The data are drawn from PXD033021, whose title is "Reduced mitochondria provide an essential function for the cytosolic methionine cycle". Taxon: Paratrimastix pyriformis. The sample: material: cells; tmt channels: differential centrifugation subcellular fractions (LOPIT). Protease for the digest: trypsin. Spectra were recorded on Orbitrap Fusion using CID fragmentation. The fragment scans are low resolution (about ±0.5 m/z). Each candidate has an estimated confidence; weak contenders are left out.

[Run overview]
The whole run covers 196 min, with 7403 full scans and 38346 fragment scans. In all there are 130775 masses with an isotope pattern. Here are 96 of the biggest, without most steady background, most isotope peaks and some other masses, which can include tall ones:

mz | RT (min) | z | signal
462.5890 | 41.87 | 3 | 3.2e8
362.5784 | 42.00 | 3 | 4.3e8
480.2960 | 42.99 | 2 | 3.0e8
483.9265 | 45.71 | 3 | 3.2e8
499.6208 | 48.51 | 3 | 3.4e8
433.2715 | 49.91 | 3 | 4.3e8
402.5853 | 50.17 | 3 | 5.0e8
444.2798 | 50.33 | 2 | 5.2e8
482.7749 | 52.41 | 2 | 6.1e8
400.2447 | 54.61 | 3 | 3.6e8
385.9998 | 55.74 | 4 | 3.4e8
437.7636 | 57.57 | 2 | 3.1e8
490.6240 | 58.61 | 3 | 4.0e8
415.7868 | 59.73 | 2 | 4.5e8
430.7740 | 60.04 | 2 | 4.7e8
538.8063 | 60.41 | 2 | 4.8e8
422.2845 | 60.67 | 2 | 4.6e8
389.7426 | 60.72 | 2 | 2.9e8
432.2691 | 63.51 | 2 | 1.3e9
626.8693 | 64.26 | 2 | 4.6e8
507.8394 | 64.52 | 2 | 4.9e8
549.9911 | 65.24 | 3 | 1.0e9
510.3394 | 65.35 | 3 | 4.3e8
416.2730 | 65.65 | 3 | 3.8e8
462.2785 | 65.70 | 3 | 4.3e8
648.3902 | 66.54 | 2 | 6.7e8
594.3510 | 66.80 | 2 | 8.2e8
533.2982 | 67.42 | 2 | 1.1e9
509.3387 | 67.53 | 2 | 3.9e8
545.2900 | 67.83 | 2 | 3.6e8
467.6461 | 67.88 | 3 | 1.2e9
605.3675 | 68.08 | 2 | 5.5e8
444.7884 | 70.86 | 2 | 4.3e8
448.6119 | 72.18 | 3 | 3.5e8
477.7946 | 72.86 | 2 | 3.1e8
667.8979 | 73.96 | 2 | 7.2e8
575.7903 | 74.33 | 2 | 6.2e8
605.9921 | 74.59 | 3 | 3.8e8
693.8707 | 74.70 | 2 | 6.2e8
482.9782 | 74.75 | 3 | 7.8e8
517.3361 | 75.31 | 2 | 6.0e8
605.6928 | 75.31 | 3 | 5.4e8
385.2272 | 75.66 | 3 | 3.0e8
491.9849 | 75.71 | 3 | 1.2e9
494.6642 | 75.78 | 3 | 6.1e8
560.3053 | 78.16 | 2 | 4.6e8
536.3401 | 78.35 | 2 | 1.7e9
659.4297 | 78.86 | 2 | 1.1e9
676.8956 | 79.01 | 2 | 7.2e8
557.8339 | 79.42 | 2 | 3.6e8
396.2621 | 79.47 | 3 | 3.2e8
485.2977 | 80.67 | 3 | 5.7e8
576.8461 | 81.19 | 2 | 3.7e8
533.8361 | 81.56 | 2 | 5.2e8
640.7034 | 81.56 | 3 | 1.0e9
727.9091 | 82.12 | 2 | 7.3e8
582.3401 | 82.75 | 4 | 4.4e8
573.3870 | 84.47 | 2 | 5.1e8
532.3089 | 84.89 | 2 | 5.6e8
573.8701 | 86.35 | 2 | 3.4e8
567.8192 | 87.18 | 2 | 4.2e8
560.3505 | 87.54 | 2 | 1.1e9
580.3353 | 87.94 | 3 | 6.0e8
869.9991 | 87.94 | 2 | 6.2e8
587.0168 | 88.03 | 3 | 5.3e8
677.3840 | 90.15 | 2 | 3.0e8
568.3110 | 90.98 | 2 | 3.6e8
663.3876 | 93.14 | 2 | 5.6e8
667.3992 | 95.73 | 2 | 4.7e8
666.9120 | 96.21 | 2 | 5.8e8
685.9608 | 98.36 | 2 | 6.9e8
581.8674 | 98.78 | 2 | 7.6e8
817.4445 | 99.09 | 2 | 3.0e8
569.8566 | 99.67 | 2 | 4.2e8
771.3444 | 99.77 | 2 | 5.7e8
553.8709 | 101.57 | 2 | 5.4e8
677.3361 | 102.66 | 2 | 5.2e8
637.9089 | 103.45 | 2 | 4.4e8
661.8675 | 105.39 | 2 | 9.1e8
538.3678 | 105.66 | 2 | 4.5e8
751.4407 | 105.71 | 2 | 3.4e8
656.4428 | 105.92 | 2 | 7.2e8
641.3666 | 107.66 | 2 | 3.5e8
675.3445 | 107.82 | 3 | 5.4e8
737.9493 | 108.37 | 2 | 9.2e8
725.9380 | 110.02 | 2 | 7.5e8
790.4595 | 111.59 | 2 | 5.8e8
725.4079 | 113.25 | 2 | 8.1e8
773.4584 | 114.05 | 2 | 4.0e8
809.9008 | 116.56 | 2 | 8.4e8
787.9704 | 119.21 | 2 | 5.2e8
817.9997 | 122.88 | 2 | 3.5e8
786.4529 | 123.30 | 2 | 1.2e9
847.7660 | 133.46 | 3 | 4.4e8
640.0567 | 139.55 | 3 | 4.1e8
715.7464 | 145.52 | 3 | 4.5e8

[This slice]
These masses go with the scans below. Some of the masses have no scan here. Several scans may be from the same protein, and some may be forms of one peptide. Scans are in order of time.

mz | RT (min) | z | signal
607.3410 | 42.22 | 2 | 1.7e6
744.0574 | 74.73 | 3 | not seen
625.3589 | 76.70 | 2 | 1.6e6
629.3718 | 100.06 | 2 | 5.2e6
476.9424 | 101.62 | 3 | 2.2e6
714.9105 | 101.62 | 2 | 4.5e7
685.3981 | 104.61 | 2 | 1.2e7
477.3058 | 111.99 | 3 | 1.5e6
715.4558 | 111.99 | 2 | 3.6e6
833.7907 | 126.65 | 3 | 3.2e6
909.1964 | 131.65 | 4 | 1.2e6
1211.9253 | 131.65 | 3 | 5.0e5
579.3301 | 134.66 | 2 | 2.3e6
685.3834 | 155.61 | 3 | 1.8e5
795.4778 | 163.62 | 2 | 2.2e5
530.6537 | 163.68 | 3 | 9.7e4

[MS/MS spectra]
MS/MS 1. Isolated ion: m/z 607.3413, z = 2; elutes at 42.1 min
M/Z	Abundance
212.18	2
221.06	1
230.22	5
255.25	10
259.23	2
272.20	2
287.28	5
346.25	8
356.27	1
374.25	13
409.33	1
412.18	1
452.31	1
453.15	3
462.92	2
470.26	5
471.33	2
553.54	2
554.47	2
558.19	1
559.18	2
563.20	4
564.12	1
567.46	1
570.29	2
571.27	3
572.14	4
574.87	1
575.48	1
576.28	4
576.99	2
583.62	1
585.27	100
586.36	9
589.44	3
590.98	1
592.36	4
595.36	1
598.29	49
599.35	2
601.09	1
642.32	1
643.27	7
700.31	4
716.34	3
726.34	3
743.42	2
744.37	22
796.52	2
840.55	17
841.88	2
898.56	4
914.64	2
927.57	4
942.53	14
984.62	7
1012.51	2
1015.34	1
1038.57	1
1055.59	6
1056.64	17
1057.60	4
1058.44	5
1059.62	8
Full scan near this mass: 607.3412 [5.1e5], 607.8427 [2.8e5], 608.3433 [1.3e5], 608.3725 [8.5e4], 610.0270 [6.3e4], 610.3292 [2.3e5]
Explained peaks: 272.20 (y2), 470.26 (y4), 571.27 (y5), 743.42 (y7), 840.55 (y8), 927.57 (y9), 287.28 (b1), 374.25 (b2), 643.27 (b5), 744.37 (b6), 942.53 (b8), 255.25 (y2-NH3), 346.25 (a2), 716.34 (a6), 598.29 (precursor-H2O++)
Matches: {"(+229.16)-GSPTATPTPR": "confident"}

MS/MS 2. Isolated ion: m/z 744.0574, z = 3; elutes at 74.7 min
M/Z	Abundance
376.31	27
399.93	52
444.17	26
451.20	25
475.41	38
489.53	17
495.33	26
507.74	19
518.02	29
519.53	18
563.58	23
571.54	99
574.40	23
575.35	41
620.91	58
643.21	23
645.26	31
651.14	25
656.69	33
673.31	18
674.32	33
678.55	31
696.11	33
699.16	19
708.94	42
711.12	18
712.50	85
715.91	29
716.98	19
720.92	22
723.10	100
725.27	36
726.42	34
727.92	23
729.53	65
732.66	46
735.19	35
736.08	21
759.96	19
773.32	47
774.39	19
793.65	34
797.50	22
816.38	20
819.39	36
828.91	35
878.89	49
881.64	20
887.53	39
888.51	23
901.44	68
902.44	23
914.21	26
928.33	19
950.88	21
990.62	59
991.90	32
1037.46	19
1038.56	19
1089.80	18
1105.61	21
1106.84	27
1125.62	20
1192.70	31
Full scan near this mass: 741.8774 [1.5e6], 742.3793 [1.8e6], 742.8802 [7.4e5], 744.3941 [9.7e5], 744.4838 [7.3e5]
Explained peaks: 475.41 (y4), 574.40 (y5), 645.26 (y6), 773.32 (y7), 901.44 (y8), 451.20 (y8++), 1038.56 (y9), 1125.62 (y10), 563.58 (y10++), 571.54 (y16+++), 950.88 (y18++), 816.38 (b6), 887.53 (b7), 1105.61 (b9), 1192.70 (b10), 729.53 (b12++), 793.65 (b13++), 828.91 (b14++), 878.89 (b15++), 914.21 (b16++), 444.17 (b2-H2O or b7++), 774.39 (y7 isotope), 888.51 (b7 isotope), 902.44 (y8 isotope)
Matches: {"(+229.16)-TMGPTVAFASHQQAVATQR": "confident"}

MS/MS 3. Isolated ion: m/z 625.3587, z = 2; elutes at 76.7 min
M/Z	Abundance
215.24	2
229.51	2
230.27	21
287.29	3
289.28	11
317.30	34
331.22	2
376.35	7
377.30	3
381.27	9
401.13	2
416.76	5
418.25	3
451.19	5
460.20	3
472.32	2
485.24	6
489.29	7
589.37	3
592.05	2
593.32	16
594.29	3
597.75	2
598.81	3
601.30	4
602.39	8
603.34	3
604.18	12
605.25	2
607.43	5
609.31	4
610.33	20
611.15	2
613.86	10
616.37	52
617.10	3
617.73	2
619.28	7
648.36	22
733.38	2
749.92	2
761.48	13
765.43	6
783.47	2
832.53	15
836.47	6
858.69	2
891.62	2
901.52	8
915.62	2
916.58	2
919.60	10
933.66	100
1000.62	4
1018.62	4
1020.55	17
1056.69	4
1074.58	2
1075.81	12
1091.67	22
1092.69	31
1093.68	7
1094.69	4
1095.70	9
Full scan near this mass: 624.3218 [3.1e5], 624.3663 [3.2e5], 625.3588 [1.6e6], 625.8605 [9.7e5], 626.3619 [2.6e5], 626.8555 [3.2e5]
Explained peaks: 331.22 (y3), 418.25 (y4), 489.29 (y5), 602.39 (y6), 765.43 (y7), 836.47 (y8), 933.66 (y9), 317.30 (b1), 485.24 (b3), 648.36 (b4), 761.48 (b5), 832.53 (b6), 919.60 (b7), 1018.62 (b8), 1075.81 (b9), 215.24 (y2-NH3), 472.32 (y5-NH3), 901.52 (b7-H2O), 1000.62 (b8-H2O), 289.28 (a1), 616.37 (precursor-H2O++), 603.34 (y6 isotope)
Matches: {"(+229.16)-SPAYLASVGR": "confident"}

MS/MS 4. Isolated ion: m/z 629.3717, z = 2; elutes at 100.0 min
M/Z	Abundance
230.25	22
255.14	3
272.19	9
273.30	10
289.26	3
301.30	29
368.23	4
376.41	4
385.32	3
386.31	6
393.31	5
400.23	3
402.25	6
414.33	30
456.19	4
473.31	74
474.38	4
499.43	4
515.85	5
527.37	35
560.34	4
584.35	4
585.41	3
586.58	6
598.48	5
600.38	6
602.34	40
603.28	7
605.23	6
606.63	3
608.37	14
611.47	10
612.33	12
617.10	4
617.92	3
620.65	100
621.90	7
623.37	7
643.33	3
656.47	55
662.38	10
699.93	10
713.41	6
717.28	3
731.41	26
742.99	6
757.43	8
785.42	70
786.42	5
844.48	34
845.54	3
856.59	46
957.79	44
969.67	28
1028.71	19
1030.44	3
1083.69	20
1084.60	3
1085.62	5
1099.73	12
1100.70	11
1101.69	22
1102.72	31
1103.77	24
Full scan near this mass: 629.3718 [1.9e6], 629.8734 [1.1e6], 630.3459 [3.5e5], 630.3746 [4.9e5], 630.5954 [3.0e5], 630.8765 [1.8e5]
Explained peaks: 289.26 (y2), 402.25 (y3), 473.31 (y4), 602.34 (y5), 731.41 (y6), 844.48 (y7), 957.79 (y8), 301.30 (b1), 414.33 (b2), 527.37 (b3), 656.47 (b4), 785.42 (b5), 856.59 (b6), 969.67 (b7), 1083.69 (b8), 272.19 (y2-NH3), 385.32 (y3-NH3), 584.35 (y5-H2O), 713.41 (y6-H2O), 273.30 (a1), 386.31 (a2), 499.43 (a3), 620.65 (precursor-H2O++), 474.38 (y4 isotope), 603.28 (y5 isotope), 786.42 (b5 isotope), 845.54 (y7 isotope), 1084.60 (b8 isotope)
Matches: {"(+229.16)-ALIEEALNR": "confident"}

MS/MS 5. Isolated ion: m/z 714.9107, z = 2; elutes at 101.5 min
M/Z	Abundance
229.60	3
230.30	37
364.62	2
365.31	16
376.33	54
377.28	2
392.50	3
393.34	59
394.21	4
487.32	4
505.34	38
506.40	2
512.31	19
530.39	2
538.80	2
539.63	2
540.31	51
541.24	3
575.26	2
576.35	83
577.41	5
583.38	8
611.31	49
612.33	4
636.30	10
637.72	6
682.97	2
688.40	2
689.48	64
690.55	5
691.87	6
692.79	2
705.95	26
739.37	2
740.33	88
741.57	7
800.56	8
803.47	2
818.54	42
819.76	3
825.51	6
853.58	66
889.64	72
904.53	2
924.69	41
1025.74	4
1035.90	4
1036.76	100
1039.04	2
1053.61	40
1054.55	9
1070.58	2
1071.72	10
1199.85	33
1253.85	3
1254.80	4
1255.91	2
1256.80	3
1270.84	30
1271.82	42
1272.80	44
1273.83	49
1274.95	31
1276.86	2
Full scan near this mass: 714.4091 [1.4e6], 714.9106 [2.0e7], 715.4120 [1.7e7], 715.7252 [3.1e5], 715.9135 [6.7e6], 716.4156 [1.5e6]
Explained peaks: 376.33 (y1), 505.34 (y2), 576.35 (y3), 689.48 (y4), 818.54 (y5), 889.64 (y6), 1036.76 (y7), 393.34 (b1), 540.31 (b2), 611.31 (b3), 740.33 (b4), 853.58 (b5), 924.69 (b6), 1053.61 (b7), 487.32 (y2-H2O), 800.56 (y5-H2O), 365.31 (a1), 512.31 (a2), 583.38 (a3), 825.51 (a5), 1025.74 (a7), 705.95 (precursor-H2O++), 377.28 (y1 isotope), 394.21 (b1 isotope), 506.40 (y2 isotope), 541.24 (b2 isotope), 577.41 (y3 isotope), 612.33 (b3 isotope), 690.55 (y4 isotope), 1054.55 (b7 isotope)
Matches: {"(+229.16)-YFAEIAEK(+229.16)": "confident"}

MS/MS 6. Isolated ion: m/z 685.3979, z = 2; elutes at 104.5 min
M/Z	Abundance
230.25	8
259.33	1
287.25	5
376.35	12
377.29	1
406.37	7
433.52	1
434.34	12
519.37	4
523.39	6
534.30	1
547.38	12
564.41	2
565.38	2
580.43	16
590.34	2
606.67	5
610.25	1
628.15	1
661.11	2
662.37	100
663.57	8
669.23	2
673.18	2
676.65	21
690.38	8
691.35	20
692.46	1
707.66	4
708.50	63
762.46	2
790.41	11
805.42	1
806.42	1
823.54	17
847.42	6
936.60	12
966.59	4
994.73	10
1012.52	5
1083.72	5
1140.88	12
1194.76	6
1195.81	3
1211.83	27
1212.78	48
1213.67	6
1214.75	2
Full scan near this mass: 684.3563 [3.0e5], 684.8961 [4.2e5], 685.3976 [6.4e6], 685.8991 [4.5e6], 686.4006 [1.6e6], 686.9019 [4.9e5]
Explained peaks: no ion series assigned
Matches: no confident match

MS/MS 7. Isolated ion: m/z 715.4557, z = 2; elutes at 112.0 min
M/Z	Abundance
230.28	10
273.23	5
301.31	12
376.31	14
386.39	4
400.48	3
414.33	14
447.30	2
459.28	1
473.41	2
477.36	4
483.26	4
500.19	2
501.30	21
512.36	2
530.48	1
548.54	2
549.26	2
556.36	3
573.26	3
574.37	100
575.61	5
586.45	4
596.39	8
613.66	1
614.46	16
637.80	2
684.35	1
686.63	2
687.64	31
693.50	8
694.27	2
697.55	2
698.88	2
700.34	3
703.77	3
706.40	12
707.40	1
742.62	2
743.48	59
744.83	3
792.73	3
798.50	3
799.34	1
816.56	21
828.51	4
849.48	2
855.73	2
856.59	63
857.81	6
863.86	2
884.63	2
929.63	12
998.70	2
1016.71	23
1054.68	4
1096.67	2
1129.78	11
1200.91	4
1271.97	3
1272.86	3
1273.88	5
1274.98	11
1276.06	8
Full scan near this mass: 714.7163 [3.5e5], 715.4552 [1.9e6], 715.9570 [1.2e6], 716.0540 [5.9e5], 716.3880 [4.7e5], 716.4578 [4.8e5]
Explained peaks: 376.31 (y1), 477.36 (y2), 574.37 (y3), 687.64 (y4), 816.56 (y5), 929.63 (y6), 1016.71 (y7), 1129.78 (y8), 301.31 (b1), 414.33 (b2), 501.30 (b3), 614.46 (b4), 743.48 (b5), 856.59 (b6), 1054.68 (b8), 798.50 (y5-H2O), 483.26 (b3-H2O), 596.39 (b4-H2O), 273.23 (a1), 386.39 (a2), 473.41 (a3), 586.45 (a4), 828.51 (a6), 706.40 (precursor-H2O++), 799.34 (y5-H2O isotope)
Matches: {"(+229.16)-ALSIEIPTK(+229.16)": "confident"}

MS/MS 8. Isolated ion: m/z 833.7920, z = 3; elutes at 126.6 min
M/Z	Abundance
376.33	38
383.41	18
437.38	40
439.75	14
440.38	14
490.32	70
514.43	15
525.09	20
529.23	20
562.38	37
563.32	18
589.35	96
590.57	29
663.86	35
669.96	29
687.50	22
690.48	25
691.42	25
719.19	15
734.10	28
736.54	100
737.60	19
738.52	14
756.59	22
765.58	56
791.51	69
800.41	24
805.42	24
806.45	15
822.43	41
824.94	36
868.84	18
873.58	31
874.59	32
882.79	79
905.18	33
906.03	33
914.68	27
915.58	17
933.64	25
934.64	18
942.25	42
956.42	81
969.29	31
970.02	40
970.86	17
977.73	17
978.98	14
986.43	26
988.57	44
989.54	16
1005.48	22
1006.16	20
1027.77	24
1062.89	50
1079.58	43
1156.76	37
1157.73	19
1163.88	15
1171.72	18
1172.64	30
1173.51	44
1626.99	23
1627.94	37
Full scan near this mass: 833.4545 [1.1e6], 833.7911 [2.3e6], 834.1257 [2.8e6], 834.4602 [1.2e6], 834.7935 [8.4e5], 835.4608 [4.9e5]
Explained peaks: 376.33 (y1), 490.32 (y2), 589.35 (y3), 736.54 (y4), 873.58 (y5), 437.38 (y5++), 988.57 (y6), 986.43 (y15++), 687.50 (b5), 800.41 (b6), 914.68 (b7), 1027.77 (b8), 514.43 (b8++), 1156.76 (b9), 756.59 (b12++), 1626.99 (b13), 882.79 (b14++), 956.42 (b15++), 1005.48 (b16++), 1062.89 (b17++), 737.60 (y4 isotope), 915.58 (b7 isotope), 989.54 (y6 isotope), 1157.73 (b9 isotope)
Matches: {"(+229.16)-IGETGLNLEQNLDHFVNK(+229.16)": "confident"}

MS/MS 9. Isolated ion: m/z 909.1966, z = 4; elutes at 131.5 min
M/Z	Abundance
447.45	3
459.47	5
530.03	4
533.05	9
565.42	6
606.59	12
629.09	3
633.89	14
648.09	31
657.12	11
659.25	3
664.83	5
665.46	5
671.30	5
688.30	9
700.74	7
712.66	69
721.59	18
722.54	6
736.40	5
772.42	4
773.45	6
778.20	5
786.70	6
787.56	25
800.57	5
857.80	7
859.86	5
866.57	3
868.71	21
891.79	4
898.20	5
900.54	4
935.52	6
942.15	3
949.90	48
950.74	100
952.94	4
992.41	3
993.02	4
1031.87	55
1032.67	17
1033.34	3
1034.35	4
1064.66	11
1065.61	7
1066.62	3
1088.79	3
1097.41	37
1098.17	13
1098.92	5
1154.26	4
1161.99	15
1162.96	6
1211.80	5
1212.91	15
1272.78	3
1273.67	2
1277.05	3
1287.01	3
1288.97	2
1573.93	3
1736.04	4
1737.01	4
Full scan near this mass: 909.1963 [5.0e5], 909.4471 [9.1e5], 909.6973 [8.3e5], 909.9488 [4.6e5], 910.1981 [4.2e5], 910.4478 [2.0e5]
Explained peaks: 447.45 (y2), 659.25 (y4), 530.03 (y7++), 565.42 (y8++), 664.83 (y10++), 800.57 (y13++), 949.90 (y16++), 633.89 (y16+++), 688.30 (y17+++), 1097.41 (y18++), 1161.99 (y19++), 671.30 (b5), 772.42 (b6), 935.52 (b7), 1064.66 (b8), 533.05 (b8++), 1211.80 (b9), 606.59 (b9++), 657.12 (b10++), 721.59 (b11++), 868.71 (b13++), 1031.87 (y17++ or y25+++), 1065.61 (b8 isotope)
Matches: {"(+229.16)-ALAGETYEFTEMYPAMEAAAQAENRPDAK(+229.16)": "confident"}

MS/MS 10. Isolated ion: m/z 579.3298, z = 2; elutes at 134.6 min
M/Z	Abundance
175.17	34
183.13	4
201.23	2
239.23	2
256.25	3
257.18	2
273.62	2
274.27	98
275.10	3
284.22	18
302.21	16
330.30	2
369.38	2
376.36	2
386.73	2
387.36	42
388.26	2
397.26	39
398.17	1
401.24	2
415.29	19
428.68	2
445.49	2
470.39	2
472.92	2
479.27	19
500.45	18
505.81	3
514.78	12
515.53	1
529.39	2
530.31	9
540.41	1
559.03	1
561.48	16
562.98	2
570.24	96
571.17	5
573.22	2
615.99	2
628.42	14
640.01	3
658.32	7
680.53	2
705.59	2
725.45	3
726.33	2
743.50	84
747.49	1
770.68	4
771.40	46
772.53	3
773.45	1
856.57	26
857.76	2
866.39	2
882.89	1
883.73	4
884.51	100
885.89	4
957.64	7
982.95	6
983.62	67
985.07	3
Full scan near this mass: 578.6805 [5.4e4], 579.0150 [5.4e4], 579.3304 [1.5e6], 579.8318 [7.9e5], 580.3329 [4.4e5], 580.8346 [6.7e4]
Explained peaks: 175.17 (y1), 274.27 (y2), 387.36 (y3), 500.45 (y4), 628.42 (y5), 743.50 (y6), 856.57 (y7), 957.64 (y8), 479.27 (y8++), 514.78 (y9++), 302.21 (b3), 415.29 (b4), 530.31 (b5), 658.32 (b6), 771.40 (b7), 884.51 (b8), 983.62 (b9), 256.25 (y2-H2O), 725.45 (y6-H2O), 183.13 (b2-H2O), 284.22 (b3-H2O), 397.26 (b4-H2O), 570.24 (precursor-H2O++), 388.26 (y3 isotope), 398.17 (b4-H2O isotope), 772.53 (b7 isotope), 857.76 (y7 isotope)
Matches: {"(+42.01)-SATLDQLLVR": "confident"}

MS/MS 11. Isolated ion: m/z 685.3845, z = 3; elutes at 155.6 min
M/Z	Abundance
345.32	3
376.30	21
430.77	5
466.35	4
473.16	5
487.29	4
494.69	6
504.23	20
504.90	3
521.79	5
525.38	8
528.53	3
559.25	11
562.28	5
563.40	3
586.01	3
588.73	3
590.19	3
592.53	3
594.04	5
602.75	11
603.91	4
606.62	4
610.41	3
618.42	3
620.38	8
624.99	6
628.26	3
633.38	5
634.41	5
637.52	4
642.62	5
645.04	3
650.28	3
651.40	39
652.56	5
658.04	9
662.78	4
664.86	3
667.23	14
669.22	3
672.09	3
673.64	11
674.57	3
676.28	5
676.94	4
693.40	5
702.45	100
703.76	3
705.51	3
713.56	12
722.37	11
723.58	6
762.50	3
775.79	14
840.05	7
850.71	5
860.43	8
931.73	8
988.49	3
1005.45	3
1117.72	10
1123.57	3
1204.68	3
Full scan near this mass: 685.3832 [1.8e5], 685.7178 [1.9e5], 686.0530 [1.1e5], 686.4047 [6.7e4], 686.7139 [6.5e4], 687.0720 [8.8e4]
Explained peaks: 376.30 (y1), 504.23 (y2), 651.40 (y3), 722.37 (y4), 1123.57 (y8), 562.28 (y8++), 345.32 (b1), 713.56 (b5), 860.43 (b6), 988.49 (b8), 1117.72 (b9), 559.25 (b9++), 1204.68 (b10), 602.75 (b10++), 667.23 (b11++), 702.45 (b12++), 775.79 (b13++), 658.04 (b11-H2O++), 652.56 (y3 isotope)
Matches: {"(+229.16)-N(+0.98)LLAAFAGESQAFQK(+229.16)": "confident"}

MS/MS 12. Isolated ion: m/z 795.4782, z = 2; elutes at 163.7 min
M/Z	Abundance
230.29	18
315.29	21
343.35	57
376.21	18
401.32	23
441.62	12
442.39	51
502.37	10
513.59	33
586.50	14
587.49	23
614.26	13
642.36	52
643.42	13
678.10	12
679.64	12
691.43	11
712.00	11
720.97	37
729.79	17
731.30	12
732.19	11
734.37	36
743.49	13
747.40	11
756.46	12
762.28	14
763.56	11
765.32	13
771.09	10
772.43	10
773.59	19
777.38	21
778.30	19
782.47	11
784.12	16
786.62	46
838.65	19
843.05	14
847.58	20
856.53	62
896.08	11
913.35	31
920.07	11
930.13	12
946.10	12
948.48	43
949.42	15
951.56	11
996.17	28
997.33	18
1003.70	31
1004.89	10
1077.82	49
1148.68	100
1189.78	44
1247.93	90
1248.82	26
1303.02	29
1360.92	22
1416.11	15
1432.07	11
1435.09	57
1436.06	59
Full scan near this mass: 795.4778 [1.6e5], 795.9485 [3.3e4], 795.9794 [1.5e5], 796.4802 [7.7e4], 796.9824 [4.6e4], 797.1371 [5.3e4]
Explained peaks: 401.32 (y3), 587.49 (y5), 734.37 (y6), 847.58 (y7), 948.48 (y8), 1077.82 (y9), 1148.68 (y10), 1247.93 (y11), 343.35 (b1), 442.39 (b2), 513.59 (b3), 642.36 (b4), 743.49 (b5), 856.53 (b6), 1003.70 (b7), 1189.78 (b9), 1303.02 (b10), 1416.11 (b11), 838.65 (b6-H2O), 315.29 (a1), 786.62 (precursor-H2O++), 643.42 (b4 isotope), 949.42 (y8 isotope), 1004.89 (b7 isotope), 1248.82 (y11 isotope)
Matches: {"(+229.16)-LVAETLFGELLR": "confident"}

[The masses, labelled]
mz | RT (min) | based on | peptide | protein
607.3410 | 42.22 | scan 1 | (+229.16)-GSPTATPTPR | Uncharacterized protein (A0ABQ8UPR7)
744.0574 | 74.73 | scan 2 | (+229.16)-TMGPTVAFASHQQAVATQR | Uncharacterized protein (A0ABQ8UPR7)
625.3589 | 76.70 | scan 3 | (+229.16)-SPAYLASVGR | Uncharacterized protein (A0ABQ8UPR7)
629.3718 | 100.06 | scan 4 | (+229.16)-ALIEEALNR | Nuclear cap-binding protein subunit 1 (A0ABQ8U6I2)
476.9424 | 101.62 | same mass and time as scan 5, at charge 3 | (+229.16)-YFAEIAEK(+229.16) | Rubrerythrin family protein (A0ABQ8U6J6)
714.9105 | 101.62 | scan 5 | (+229.16)-YFAEIAEK(+229.16) | Rubrerythrin family protein (A0ABQ8U6J6)
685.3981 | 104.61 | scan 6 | unassigned | -
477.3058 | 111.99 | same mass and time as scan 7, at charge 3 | (+229.16)-ALSIEIPTK(+229.16) | Nuclear cap-binding protein subunit 1 (A0ABQ8U6I2)
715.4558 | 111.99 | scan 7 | (+229.16)-ALSIEIPTK(+229.16) | Nuclear cap-binding protein subunit 1 (A0ABQ8U6I2)
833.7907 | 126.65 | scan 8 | (+229.16)-IGETGLNLEQNLDHFVNK(+229.16) | Nuclear cap-binding protein subunit 1 (A0ABQ8U6I2)
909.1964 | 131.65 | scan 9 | (+229.16)-ALAGETYEFTEMYPAMEAAAQAENRPDAK(+229.16) | Rubrerythrin family protein (A0ABQ8U6J6)
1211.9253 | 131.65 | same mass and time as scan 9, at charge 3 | (+229.16)-ALAGETYEFTEMYPAMEAAAQAENRPDAK(+229.16) | Rubrerythrin family protein (A0ABQ8U6J6)
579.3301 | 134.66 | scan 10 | (+42.01)-SATLDQLLVR | Nuclear cap-binding protein subunit 1 (A0ABQ8U6I2)
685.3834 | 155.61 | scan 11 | (+229.16)-N(+0.98)LLAAFAGESQAFQK(+229.16) | Rubrerythrin family protein (A0ABQ8U6J6)
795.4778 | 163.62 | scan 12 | (+229.16)-LVAETLFGELLR | Nuclear cap-binding protein subunit 1 (A0ABQ8U6I2)
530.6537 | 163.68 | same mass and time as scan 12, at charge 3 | (+229.16)-LVAETLFGELLR | Nuclear cap-binding protein subunit 1 (A0ABQ8U6I2)

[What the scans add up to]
- Scans 1, 2 and 3: 3 peptides of Uncharacterized protein (PAPYR_3680, A0ABQ8UPR7). These scans cover residues 230-239, 244-262 and 423-432 of its 754 residues.
- Scans 4, 7, 8, 10 and 12: 5 peptides of Nuclear cap-binding protein subunit 1 (PAPYR_10227, A0ABQ8U6I2). These scans cover residues 2-38, 352-363 and 665-673 of its 766 residues.
- Scans 5, 9 and 11: 3 peptides of Rubrerythrin family protein (PAPYR_10151, A0ABQ8U6J6). These scans cover residues 8-22, 25-32 and 73-101 of its 170 residues.